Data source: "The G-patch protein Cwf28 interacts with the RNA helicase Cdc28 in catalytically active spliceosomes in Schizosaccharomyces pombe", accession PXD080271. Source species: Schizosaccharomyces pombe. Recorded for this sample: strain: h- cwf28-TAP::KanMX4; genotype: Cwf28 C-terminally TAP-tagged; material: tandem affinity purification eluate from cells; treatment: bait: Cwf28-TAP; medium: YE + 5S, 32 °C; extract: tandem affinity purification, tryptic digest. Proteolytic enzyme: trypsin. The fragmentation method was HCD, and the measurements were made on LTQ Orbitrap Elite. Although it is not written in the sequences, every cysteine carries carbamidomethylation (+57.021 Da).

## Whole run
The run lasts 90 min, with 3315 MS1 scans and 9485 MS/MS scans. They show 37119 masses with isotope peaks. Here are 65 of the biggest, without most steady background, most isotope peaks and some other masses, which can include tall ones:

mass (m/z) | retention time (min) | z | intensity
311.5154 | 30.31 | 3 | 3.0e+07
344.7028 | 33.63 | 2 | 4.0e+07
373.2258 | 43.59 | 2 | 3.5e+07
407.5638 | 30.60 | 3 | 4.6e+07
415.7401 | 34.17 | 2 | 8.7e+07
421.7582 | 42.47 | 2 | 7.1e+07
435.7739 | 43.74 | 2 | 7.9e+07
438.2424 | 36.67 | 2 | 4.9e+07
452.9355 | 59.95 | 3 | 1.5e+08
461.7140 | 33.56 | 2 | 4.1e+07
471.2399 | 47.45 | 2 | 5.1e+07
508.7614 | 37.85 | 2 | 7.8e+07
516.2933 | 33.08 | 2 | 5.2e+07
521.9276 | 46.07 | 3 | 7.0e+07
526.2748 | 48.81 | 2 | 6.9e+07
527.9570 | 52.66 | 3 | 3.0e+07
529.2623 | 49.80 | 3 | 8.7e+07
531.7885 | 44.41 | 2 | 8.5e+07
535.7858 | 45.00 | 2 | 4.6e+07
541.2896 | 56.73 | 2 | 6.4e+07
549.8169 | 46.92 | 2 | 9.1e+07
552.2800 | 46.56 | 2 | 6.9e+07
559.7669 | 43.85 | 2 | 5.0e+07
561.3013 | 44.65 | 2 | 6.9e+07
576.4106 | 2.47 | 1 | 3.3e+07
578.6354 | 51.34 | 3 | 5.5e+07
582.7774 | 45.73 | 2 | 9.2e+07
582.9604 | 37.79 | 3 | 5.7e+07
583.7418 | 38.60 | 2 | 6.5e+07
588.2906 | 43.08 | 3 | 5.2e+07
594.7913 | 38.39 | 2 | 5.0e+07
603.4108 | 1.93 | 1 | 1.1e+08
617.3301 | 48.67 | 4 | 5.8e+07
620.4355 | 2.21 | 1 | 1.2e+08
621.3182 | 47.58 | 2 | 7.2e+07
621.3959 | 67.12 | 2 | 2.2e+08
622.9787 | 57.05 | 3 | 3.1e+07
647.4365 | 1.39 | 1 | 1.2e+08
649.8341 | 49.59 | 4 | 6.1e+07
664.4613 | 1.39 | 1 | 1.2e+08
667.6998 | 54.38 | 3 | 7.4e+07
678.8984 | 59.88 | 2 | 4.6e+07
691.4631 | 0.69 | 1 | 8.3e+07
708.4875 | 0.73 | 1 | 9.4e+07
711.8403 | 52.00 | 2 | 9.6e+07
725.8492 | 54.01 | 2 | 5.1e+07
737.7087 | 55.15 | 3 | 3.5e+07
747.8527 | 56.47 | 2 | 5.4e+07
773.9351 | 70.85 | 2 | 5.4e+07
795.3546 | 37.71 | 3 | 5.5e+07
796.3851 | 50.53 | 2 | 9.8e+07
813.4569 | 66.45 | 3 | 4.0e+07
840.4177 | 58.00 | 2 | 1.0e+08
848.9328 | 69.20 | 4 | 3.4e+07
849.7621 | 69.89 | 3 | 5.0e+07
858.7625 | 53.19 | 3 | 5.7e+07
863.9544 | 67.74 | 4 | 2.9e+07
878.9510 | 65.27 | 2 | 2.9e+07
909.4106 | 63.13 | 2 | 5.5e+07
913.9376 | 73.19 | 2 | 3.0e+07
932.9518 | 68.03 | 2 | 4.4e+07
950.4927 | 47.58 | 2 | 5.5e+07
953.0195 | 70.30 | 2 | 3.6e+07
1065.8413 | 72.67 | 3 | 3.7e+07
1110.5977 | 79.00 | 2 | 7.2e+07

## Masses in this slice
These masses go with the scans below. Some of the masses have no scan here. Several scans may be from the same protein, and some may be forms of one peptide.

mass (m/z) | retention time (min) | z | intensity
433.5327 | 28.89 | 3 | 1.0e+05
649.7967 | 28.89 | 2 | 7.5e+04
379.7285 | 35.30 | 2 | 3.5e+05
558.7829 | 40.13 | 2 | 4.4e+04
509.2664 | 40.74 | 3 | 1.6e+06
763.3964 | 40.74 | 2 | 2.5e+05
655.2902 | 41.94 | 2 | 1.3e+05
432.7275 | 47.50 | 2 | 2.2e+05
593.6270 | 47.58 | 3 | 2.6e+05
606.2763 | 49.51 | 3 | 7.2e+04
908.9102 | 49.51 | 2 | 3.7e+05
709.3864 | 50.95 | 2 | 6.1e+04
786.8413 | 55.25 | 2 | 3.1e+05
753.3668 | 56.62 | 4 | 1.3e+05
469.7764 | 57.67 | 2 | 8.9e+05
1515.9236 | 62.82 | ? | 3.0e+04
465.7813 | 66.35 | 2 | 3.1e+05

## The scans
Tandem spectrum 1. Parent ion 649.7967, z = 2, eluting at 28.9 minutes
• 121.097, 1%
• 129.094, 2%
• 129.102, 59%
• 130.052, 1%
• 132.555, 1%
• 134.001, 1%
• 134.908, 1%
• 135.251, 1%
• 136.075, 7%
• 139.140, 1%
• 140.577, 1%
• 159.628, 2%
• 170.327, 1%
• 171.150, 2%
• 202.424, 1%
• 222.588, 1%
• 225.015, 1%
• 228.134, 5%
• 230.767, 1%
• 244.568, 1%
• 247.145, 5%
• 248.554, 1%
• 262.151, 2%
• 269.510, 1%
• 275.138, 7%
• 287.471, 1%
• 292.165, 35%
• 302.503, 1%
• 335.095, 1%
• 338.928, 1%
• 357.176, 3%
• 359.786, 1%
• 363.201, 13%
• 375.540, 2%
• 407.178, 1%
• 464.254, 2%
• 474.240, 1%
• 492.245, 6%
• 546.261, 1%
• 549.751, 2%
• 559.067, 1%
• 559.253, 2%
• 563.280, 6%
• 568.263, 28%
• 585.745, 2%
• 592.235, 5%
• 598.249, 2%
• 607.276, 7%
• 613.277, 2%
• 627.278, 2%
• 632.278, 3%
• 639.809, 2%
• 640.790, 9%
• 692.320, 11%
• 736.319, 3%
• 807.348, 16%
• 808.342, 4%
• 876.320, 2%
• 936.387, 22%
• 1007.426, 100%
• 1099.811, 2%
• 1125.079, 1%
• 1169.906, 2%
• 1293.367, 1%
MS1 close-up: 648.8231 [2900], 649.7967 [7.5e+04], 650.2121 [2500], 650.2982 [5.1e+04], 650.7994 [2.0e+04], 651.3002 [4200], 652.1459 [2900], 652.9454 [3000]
Shortlist:
1. YKAEDEAETSR 99%
Ions assigned: 262.15 [y2], 563.28 [y5], 692.32 [y6], 1007.43 [y9], 568.26 [y10 2+], 292.17 [b2], 363.20 [b3], 492.25 [b4], 607.28 [b5], 736.32 [b6], 807.35 [b7], 936.39 [b8], 546.26 [y5-NH3], 559.25 [y10-H2O 2+], 275.14 [b2-NH3], 474.24 [b4-H2O], 640.79 [precursor-H2O 2+], 136.08 [imm Y]

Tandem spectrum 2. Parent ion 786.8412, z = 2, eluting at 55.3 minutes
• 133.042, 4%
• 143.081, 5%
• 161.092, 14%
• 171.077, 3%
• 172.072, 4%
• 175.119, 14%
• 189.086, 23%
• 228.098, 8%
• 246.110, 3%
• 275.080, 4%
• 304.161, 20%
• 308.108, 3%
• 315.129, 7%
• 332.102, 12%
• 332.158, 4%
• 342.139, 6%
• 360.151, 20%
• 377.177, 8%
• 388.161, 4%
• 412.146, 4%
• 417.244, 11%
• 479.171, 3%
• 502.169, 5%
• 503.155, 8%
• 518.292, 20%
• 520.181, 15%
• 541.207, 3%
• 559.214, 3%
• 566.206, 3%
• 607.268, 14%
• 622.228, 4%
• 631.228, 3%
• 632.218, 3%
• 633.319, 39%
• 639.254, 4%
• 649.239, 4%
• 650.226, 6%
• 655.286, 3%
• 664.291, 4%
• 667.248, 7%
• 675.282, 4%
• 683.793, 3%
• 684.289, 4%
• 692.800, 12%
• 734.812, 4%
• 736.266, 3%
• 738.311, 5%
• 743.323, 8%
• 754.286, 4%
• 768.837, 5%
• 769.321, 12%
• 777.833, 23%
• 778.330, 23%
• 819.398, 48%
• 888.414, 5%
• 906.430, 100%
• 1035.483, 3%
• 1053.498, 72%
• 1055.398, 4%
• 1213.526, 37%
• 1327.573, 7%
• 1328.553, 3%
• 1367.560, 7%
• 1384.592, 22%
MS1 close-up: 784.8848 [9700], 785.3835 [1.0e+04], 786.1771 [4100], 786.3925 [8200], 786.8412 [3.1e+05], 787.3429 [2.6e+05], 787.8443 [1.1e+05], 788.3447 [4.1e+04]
Shortlist:
1. STGNCFSWDTIER 99%
Ions assigned: 175.12 [y1], 304.16 [y2], 417.24 [y3], 518.29 [y4], 633.32 [y5], 819.40 [y6], 906.43 [y7], 1053.50 [y8], 1213.53 [y9], 607.27 [y9 2+], 1327.57 [y10], 664.29 [y10 2+], 1384.59 [y11], 692.80 [y11 2+], 743.32 [y12 2+], 189.09 [b2], 246.11 [b3], 360.15 [b4], 520.18 [b5], 667.25 [b6], 754.29 [b7], 888.41 [y7-H2O], 1035.48 [y8-H2O], 655.29 [y10-H2O 2+], 1367.56 [y11-NH3], 683.79 [y11-H2O 2+], 684.29 [y11-NH3 2+], 734.81 [y12-NH3 2+], 171.08 [b2-H2O], 228.10 [b3-H2O], 342.14 [b4-H2O], 502.17 [b5-H2O], 503.16 [b5-NH3], 649.24 [b6-H2O], 650.23 [b6-NH3], 736.27 [b7-H2O], 161.09 [a2], 332.16 [a4], 639.25 [a6], 777.83 [precursor-H2O 2+], 778.33 [precursor-NH3 2+], 172.07 [internal GN], 275.08 [internal NC], 308.11 [internal CF], 332.10 [internal GNC], 479.17 [internal GNCF], 133.04 [imm C(cam)]

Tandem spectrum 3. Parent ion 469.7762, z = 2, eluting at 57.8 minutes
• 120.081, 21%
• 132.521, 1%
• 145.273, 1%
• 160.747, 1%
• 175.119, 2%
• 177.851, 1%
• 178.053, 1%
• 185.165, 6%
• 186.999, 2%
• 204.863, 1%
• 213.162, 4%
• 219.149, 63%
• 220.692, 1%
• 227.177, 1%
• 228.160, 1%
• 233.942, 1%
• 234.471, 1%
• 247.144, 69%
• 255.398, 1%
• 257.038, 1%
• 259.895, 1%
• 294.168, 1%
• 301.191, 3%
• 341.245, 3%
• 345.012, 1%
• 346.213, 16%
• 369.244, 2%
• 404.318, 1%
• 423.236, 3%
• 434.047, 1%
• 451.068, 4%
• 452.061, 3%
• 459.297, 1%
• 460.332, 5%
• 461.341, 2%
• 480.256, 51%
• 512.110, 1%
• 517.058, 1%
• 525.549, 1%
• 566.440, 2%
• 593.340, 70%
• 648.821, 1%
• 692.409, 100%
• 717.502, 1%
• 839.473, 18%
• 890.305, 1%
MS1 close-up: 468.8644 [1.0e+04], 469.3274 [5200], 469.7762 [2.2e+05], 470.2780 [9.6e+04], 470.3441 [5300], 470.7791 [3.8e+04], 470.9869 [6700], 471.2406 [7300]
Shortlist:
1. VFVIGFTR 99%
Ions assigned: 175.12 [y1], 423.24 [y3], 480.26 [y4], 593.34 [y5], 692.41 [y6], 839.47 [y7], 247.14 [b2], 346.21 [b3], 459.30 [b4], 219.15 [a2], 185.17 [internal VI-CO], 213.16 [internal VI], 120.08 [imm F]

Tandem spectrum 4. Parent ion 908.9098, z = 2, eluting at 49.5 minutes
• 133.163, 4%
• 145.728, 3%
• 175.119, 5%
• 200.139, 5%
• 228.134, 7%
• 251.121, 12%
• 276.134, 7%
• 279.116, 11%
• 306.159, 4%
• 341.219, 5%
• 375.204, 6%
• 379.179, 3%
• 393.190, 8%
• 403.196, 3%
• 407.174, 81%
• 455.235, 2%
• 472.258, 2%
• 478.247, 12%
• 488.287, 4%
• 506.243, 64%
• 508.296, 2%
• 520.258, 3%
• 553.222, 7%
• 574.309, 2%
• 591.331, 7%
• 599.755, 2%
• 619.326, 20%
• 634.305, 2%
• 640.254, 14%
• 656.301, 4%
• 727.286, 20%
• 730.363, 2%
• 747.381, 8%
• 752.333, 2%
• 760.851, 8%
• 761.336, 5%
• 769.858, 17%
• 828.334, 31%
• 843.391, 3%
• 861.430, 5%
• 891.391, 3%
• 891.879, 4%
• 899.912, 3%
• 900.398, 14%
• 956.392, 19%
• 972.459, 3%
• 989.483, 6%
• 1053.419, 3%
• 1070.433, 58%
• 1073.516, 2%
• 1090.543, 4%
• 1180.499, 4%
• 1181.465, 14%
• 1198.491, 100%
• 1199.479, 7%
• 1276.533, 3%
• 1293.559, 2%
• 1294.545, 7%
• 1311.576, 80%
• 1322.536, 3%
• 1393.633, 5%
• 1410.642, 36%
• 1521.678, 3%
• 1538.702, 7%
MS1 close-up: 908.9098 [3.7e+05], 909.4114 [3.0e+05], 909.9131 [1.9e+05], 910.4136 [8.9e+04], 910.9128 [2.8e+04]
Shortlist:
1. MFQVIQNQTSSCSMR 99%
Ions assigned: 175.12 [y1], 306.16 [y2], 393.19 [y3], 553.22 [y4], 640.25 [y5], 727.29 [y6], 828.33 [y7], 956.39 [y8], 1070.43 [y9], 1198.49 [y10], 599.76 [y10 2+], 1311.58 [y11], 1410.64 [y12], 1538.70 [y13], 769.86 [y13 2+], 843.39 [y14 2+], 279.12 [b2], 407.17 [b3], 506.24 [b4], 619.33 [b5], 747.38 [b6], 861.43 [b7], 989.48 [b8], 1090.54 [b9], 1181.47 [y10-NH3], 1293.56 [y11-H2O], 1294.55 [y11-NH3], 1521.68 [y13-NH3], 760.85 [y13-H2O 2+], 761.34 [y13-NH3 2+], 730.36 [b6-NH3], 972.46 [b8-NH3], 1073.52 [b9-NH3], 251.12 [a2], 379.18 [a3], 478.25 [a4], 591.33 [a5], 899.91 [precursor-H2O 2+], 900.40 [precursor-NH3 2+], 200.14 [internal QV-CO], 228.13 [internal QV], 276.13 [internal FQ], 341.22 [internal QVI], 375.20 [internal FQV], 488.29 [internal FQVI]

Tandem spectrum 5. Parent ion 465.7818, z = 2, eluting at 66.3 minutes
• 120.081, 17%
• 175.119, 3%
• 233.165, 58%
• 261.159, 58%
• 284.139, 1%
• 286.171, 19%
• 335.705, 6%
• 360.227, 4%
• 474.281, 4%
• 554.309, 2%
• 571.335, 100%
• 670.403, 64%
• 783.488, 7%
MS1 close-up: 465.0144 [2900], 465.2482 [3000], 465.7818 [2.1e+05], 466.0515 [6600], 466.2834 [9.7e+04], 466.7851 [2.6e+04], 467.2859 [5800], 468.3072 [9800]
Shortlist:
1. FIVPWLR 99%
Ions assigned: 175.12 [y1], 474.28 [y3], 571.34 [y4], 286.17 [y4 2+], 670.40 [y5], 335.71 [y5 2+], 783.49 [y6], 261.16 [b2], 360.23 [b3], 554.31 [y4-NH3], 233.17 [a2], 284.14 [internal PW], 120.08 [imm F]

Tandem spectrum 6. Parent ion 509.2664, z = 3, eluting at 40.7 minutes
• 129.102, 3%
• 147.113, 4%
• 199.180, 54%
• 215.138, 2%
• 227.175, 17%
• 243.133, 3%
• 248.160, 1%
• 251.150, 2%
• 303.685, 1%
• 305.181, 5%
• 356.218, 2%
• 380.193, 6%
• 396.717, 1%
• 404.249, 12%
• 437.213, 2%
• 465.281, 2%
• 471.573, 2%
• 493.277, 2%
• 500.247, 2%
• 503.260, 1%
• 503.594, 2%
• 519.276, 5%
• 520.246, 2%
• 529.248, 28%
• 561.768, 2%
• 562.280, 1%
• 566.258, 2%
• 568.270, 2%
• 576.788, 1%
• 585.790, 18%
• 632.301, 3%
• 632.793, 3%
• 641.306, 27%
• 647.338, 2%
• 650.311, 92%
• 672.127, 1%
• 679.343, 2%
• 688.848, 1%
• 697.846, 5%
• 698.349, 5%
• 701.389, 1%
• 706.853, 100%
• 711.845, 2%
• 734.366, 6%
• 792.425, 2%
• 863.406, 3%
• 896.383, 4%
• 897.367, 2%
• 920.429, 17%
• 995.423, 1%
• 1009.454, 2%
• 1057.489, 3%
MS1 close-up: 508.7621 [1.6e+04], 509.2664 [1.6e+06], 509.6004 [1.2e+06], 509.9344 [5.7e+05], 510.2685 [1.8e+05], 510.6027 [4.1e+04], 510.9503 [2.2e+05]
Shortlist:
1. LLELHGESQDVGTK 99%
Ions assigned: 147.11 [y1], 248.16 [y2], 305.18 [y3], 404.25 [y4], 519.28 [y5], 647.34 [y6], 734.37 [y7], 863.41 [y8], 920.43 [y9], 1057.49 [y10], 529.25 [y10 2+], 585.79 [y11 2+], 650.31 [y12 2+], 706.85 [y13 2+], 471.57 [y13 3+], 227.18 [b2], 356.22 [b3], 303.69 [b5 2+], 792.43 [b7], 396.72 [b7 2+], 561.77 [b10 2+], 129.10 [y1-H2O], 520.25 [y10-H2O 2+], 576.79 [y11-H2O 2+], 641.31 [y12-H2O 2+], 697.85 [y13-H2O 2+], 199.18 [a2], 503.26 [precursor-H2O 3+], 503.59 [precursor-NH3 3+], 215.14 [internal LE-CO], 243.13 [internal LE], 251.15 [internal LH], 380.19 [internal ELH], 437.21 [internal ELHG], 493.28 [internal LELH], 698.35 [y13-H2O 2+ M+1]

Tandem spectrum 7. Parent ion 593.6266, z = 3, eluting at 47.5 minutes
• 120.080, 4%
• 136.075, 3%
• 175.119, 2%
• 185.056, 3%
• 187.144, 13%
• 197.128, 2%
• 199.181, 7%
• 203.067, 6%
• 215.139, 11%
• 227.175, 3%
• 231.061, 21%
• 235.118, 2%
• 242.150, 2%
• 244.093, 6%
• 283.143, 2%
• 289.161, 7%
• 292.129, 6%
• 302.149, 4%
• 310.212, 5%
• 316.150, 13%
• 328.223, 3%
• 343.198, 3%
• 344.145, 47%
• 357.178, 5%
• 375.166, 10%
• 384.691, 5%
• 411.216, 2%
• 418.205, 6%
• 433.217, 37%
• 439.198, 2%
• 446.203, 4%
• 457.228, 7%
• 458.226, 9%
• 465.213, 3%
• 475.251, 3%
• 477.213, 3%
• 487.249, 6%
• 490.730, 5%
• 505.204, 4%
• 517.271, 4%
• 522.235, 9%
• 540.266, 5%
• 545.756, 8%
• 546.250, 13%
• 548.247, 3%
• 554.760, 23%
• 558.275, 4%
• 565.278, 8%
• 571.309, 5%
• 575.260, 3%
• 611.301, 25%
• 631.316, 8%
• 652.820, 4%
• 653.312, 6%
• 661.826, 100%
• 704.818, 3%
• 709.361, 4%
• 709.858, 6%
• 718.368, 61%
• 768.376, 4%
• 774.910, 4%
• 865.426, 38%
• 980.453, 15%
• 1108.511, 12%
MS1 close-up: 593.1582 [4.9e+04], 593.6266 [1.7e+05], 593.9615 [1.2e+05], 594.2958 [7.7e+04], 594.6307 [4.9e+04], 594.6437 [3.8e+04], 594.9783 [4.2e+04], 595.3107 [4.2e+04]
Shortlist:
1. DDIITIQDPHNVENR 99%
Ions assigned: 175.12 [y1], 289.16 [y2], 418.21 [y3], 517.27 [y4], 631.32 [y5], 768.38 [y6], 384.69 [y6 2+], 865.43 [y7], 433.22 [y7 2+], 980.45 [y8], 490.73 [y8 2+], 1108.51 [y9], 554.76 [y9 2+], 611.30 [y10 2+], 661.83 [y11 2+], 718.37 [y12 2+], 774.91 [y13 2+], 231.06 [b2], 344.15 [b3], 457.23 [b4], 558.28 [b5], 545.76 [y9-H2O 2+], 546.25 [y9-NH3 2+], 652.82 [y11-H2O 2+], 653.31 [y11-NH3 2+], 709.36 [y12-H2O 2+], 709.86 [y12-NH3 2+], 540.27 [b5-H2O], 203.07 [a2], 316.15 [a3], 187.14 [internal IT-CO], 197.13 [internal IT-H2O], 199.18 [internal II-CO], 215.14 [internal IT], 227.18 [internal II], 235.12 [internal PH], 242.15 [internal IQ], 244.09 [internal QD], 310.21 [internal IIT-H2O], 328.22 [internal IIT], 343.20 [internal TIQ], 357.18 [internal IQD], 458.23 [internal TIQD]

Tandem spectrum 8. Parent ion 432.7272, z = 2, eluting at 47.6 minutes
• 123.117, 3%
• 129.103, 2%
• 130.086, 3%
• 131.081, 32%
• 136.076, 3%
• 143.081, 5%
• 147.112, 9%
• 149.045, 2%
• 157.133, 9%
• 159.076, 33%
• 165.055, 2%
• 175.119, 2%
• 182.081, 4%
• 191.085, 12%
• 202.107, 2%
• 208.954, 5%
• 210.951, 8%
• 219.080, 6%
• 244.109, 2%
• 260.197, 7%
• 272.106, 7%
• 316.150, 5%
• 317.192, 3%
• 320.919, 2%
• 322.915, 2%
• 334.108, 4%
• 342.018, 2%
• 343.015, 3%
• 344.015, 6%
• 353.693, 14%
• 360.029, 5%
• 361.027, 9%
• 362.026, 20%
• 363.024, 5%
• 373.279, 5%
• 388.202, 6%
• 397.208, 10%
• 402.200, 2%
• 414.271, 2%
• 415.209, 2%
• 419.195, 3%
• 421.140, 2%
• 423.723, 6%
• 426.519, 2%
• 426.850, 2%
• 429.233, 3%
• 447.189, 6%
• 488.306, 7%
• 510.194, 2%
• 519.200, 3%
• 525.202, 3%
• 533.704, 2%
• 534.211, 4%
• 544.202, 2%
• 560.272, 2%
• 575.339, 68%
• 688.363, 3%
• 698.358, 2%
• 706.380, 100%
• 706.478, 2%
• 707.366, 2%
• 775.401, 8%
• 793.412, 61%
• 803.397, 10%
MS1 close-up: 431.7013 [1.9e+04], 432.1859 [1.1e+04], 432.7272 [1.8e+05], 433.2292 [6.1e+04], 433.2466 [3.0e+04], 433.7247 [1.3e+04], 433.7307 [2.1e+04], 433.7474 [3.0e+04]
Shortlist:
1. ASMSDLIK 99%
Ions assigned: 147.11 [y1], 260.20 [y2], 373.28 [y3], 488.31 [y4], 575.34 [y5], 706.38 [y6], 353.69 [y6 2+], 793.41 [y7], 397.21 [y7 2+], 159.08 [b2], 129.10 [y1-H2O], 130.09 [y1-NH3], 688.36 [y6-H2O], 775.40 [y7-H2O], 388.20 [y7-H2O 2+], 272.11 [b3-H2O], 131.08 [a2], 423.72 [precursor-H2O 2+], 191.09 [internal SM-CO], 219.08 [internal SM], 316.15 [internal SDL], 334.11 [internal MSD], 421.14 [internal SMSD], 429.23 [internal SDLI], 447.19 [internal MSDL]

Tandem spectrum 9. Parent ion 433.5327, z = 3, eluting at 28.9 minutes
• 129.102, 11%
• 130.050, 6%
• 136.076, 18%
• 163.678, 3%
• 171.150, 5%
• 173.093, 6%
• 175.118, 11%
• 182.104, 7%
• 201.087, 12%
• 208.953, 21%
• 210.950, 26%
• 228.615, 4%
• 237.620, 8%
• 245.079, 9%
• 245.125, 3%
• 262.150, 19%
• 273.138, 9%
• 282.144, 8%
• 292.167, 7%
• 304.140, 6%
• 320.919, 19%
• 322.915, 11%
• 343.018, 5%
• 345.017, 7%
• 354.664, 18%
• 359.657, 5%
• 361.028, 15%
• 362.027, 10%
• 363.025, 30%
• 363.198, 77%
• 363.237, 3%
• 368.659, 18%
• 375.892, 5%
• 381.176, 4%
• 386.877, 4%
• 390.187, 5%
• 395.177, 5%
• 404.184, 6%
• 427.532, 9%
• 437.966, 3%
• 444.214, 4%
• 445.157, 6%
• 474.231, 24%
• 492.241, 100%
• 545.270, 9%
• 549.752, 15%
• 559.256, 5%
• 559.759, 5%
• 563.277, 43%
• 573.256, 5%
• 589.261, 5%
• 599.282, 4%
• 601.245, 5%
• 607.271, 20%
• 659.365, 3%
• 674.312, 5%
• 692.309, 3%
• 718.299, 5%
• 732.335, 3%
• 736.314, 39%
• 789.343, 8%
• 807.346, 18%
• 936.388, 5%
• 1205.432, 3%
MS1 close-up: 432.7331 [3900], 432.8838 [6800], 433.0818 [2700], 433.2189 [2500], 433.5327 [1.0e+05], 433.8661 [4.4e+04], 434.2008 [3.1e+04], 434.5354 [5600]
Same neutral mass as scan 1, in a different charge state and at about the same time. Shared peaks include scan 1's b4, b5, b6, b7, b8, y2, y5 and y6.
Shortlist:
1. YKAEDEAETSR 99%
Ions assigned: 175.12 [y1], 262.15 [y2], 563.28 [y5], 282.14 [y5 2+], 692.31 [y6], 292.17 [b2], 363.20 [b3], 182.10 [b3 2+], 492.24 [b4], 607.27 [b5], 304.14 [b5 2+], 736.31 [b6], 368.66 [b6 2+], 807.35 [b7], 404.18 [b7 2+], 936.39 [b8], 245.13 [y2-NH3], 545.27 [y5-H2O], 273.14 [y5-H2O 2+], 674.31 [y6-H2O], 559.26 [y10-H2O 2+], 559.76 [y10-NH3 2+], 474.23 [b4-H2O], 237.62 [b4-H2O 2+], 589.26 [b5-H2O], 718.30 [b6-H2O], 359.66 [b6-H2O 2+], 789.34 [b7-H2O], 395.18 [b7-H2O 2+], 427.53 [precursor-H2O 3+], 173.09 [internal AE-CO], 201.09 [internal AE], 445.16 [internal AEDE], 136.08 [imm Y]

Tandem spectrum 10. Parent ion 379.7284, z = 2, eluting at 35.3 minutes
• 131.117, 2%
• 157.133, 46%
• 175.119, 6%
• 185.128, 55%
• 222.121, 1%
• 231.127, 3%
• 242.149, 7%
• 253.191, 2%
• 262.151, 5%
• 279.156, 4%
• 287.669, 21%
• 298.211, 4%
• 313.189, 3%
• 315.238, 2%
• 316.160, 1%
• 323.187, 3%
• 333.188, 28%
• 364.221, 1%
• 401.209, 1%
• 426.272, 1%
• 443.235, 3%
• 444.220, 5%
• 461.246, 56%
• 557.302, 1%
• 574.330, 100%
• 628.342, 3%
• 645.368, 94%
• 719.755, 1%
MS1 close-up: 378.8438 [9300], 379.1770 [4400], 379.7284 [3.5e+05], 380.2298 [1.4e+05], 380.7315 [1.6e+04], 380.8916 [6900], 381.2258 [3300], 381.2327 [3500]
Shortlist:
1. IALQASR 99%
Ions assigned: 175.12 [y1], 262.15 [y2], 333.19 [y3], 461.25 [y4], 231.13 [y4 2+], 574.33 [y5], 287.67 [y5 2+], 645.37 [y6], 323.19 [y6 2+], 185.13 [b2], 298.21 [b3], 426.27 [b4], 316.16 [y3-NH3], 443.24 [y4-H2O], 444.22 [y4-NH3], 222.12 [y4-H2O 2+], 557.30 [y5-NH3], 279.16 [y5-NH3 2+], 628.34 [y6-NH3], 157.13 [a2], 242.15 [internal LQ], 313.19 [internal ALQ]

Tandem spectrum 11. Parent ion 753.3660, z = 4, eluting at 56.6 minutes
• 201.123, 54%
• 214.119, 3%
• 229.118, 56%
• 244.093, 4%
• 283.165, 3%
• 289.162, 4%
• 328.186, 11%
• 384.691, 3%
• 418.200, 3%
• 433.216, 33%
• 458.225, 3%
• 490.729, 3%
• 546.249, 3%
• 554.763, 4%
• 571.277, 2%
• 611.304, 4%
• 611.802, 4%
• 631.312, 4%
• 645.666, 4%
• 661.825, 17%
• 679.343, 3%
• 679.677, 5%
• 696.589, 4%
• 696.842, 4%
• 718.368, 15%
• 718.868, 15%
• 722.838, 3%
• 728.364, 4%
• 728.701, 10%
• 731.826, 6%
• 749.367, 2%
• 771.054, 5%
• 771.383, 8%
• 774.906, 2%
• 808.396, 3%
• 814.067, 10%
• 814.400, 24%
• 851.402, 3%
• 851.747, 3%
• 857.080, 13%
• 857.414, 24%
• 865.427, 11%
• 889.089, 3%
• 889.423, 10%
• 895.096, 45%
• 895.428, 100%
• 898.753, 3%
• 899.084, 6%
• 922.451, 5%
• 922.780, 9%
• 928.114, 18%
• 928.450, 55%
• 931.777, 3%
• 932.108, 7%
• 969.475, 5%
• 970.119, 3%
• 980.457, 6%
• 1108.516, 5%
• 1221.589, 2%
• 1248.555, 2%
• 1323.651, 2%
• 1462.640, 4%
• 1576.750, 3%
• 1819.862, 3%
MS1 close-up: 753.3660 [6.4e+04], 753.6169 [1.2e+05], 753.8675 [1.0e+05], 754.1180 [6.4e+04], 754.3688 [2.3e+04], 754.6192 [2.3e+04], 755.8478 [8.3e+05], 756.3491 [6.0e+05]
Against scan 7, this peptide measures about 1231.58 Da heavier. Recurring here: scan 7's y8, y8 2+, y9, y9 2+, y10 2+, y11 2+, y12 2+ and y13 2+. Shifted by that mass: scan 7's b2 to 1462.64 (b12 here).
Shortlist:
1. DLVNEEQFTRDDIITIQDPHNVENR 99%
Ions assigned: 289.16 [y2], 418.20 [y3], 631.31 [y5], 384.69 [y6 2+], 865.43 [y7], 433.22 [y7 2+], 980.46 [y8], 490.73 [y8 2+], 1108.52 [y9], 554.76 [y9 2+], 1221.59 [y10], 611.30 [y10 2+], 661.83 [y11 2+], 718.37 [y12 2+], 774.91 [y13 2+], 645.67 [y16 3+], 679.34 [y17 3+], 728.36 [y18 3+], 771.05 [y19 3+], 814.07 [y20 3+], 857.08 [y21 3+], 895.10 [y22 3+], 928.11 [y23 3+], 229.12 [b2], 328.19 [b3], 571.28 [b5], 1462.64 [b12], 731.83 [b12 2+], 895.43 [b15 2+], 546.25 [y9-NH3 2+], 201.12 [a2], 214.12 [internal VN], 244.09 [internal NE], 458.23 [internal TIQD], 611.80 [y10 2+ M+1], 679.68 [y17 3+ M+1], 718.87 [y12 2+ M+1], 728.70 [y18 3+ M+1], 771.38 [y19 3+ M+1], 814.40 [y20 3+ M+1], 857.41 [y21 3+ M+1], 928.45 [y23 3+ M+1]

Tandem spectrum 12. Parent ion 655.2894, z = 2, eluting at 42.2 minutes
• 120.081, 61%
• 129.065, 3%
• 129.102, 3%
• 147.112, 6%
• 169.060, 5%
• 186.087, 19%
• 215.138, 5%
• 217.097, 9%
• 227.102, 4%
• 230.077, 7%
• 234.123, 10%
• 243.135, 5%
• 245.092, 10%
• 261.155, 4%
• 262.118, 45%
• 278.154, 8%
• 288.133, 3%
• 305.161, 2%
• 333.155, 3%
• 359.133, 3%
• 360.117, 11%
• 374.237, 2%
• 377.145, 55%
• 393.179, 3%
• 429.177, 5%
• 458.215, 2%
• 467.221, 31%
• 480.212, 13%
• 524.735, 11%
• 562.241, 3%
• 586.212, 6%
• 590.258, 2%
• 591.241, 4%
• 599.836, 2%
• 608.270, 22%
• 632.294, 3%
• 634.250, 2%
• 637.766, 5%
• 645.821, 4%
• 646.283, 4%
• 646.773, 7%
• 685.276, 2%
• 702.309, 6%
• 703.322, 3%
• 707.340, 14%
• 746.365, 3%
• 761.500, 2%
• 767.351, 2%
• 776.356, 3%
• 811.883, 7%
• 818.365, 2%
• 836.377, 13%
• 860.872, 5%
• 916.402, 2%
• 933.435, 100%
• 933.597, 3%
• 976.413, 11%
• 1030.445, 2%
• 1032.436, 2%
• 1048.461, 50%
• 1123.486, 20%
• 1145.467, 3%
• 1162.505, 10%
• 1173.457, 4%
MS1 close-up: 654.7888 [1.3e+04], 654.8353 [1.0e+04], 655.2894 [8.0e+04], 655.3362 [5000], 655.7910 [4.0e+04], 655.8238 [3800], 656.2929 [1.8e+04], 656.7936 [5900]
Shortlist:
1. FNDPEVQSDMK 99%
Ions assigned: 147.11 [y1], 278.15 [y2], 393.18 [y3], 480.21 [y4], 608.27 [y5], 707.34 [y6], 836.38 [y7], 933.44 [y8], 467.22 [y8 2+], 1048.46 [y9], 524.74 [y9 2+], 1162.51 [y10], 262.12 [b2], 377.15 [b3], 702.31 [b6], 1032.44 [b9], 129.10 [y1-H2O], 590.26 [y5-H2O], 591.24 [y5-NH3], 818.37 [y7-H2O], 916.40 [y8-NH3], 458.22 [y8-H2O 2+], 1030.45 [y9-H2O], 245.09 [b2-NH3], 359.13 [b3-H2O], 360.12 [b3-NH3], 586.21 [b5-NH3], 685.28 [b6-NH3], 234.12 [a2], 646.28 [precursor-H2O 2+], 646.77 [precursor-NH3 2+], 227.10 [internal PE], 230.08 [internal ND], 120.08 [imm F]
Probable second peptide in the scan: GQFDDDEQLGGK (2+), giving 186.09 [b2], 261.16 [y3], 333.16 [b3], 374.24 [y4], 746.37 [y7], 1123.49 [y10]

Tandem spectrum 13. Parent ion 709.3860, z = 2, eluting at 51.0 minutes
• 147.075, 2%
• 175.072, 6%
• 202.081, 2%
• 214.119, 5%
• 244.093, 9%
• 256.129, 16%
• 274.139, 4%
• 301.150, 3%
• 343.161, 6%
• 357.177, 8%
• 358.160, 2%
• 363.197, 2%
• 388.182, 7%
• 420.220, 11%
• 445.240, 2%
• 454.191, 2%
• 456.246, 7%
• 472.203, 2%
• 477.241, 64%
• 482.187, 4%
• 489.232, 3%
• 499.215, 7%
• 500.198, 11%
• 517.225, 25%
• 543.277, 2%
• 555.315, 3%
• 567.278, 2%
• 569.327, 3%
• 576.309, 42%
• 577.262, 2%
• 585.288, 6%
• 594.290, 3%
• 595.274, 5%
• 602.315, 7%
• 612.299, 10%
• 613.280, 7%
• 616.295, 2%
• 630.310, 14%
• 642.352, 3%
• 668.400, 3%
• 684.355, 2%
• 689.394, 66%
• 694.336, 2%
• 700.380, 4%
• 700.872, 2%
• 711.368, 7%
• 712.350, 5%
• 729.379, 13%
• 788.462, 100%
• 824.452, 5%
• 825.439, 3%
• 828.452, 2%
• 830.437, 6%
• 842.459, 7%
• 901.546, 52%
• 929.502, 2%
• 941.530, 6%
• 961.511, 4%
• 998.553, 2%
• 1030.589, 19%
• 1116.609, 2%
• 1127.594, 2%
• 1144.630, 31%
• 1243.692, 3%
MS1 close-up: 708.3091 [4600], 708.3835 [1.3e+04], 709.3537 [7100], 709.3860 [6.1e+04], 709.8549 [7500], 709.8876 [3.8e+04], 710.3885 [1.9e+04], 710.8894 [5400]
Shortlist:
1. SSVNEIVLVGGSTR 99%
Ions assigned: 363.20 [y3], 420.22 [y4], 477.24 [y5], 576.31 [y6], 689.39 [y7], 788.46 [y8], 901.55 [y9], 1030.59 [y10], 1144.63 [y11], 1243.69 [y12], 175.07 [b2], 274.14 [b3], 388.18 [b4], 517.23 [b5], 630.31 [b6], 729.38 [b7], 842.46 [b8], 941.53 [b9], 998.55 [b10], 1127.59 [y11-NH3], 256.13 [b3-H2O], 499.22 [b5-H2O], 500.20 [b5-NH3], 612.30 [b6-H2O], 613.28 [b6-NH3], 711.37 [b7-H2O], 712.35 [b7-NH3], 824.45 [b8-H2O], 825.44 [b8-NH3], 147.08 [a2], 489.23 [a5], 602.32 [a6], 700.38 [precursor-H2O 2+], 700.87 [precursor-NH3 2+], 202.08 [internal GGS], 214.12 [internal VN], 244.09 [internal NE], 301.15 [internal SVN], 343.16 [internal VNE], 357.18 [internal NEI], 456.25 [internal VNEI]

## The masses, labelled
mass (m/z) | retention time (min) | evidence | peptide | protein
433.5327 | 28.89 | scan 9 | YKAEDEAETSR | ssa1
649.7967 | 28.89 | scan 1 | YKAEDEAETSR | ssa1
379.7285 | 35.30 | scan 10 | IALQASR | cyp8
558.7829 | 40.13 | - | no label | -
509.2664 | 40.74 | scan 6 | LLELHGESQDVGTK | rps102
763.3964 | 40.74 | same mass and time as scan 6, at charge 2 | LLELHGESQDVGTK | rps102
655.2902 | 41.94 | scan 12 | FNDPEVQSDMK | ssa1
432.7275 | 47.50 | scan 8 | ASMSDLIK | cyp8
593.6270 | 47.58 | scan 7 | DDIITIQDPHNVENR | cyp8
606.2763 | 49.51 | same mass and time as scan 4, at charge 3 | MFQVIQNQTSSCSMR | rps102
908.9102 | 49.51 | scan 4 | MFQVIQNQTSSCSMR | rps102
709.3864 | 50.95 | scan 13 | SSVNEIVLVGGSTR | ssa1
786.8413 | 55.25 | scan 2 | STGNCFSWDTIER | cyp8
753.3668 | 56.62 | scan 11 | DLVNEEQFTRDDIITIQDPHNVENR | cyp8
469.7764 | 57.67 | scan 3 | VFVIGFTR | rps102
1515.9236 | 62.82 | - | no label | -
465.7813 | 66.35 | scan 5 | FIVPWLR | cyp8

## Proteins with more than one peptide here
- Scans 1, 9, 12 and 13: 3 peptides of Probable heat shock protein ssa1 (ssa1, Q10265). These scans cover residues 76-86, 327-340 and 523-533 of its 644 residues.
- Scans 2, 5, 7, 8, 10 and 11: 6 peptides of Peptidyl-prolyl cis-trans isomerase cyp8 (cyp8, Q09928). These scans cover residues 72-78, 90-97, 128-140, 150-174 and 196-202 of its 516 residues.
- Scans 3, 4 and 6: 3 peptides of Small ribosomal subunit protein eS1B (rps102, O94438). These scans cover residues 137-144, 168-182 and 228-241 of its 252 residues.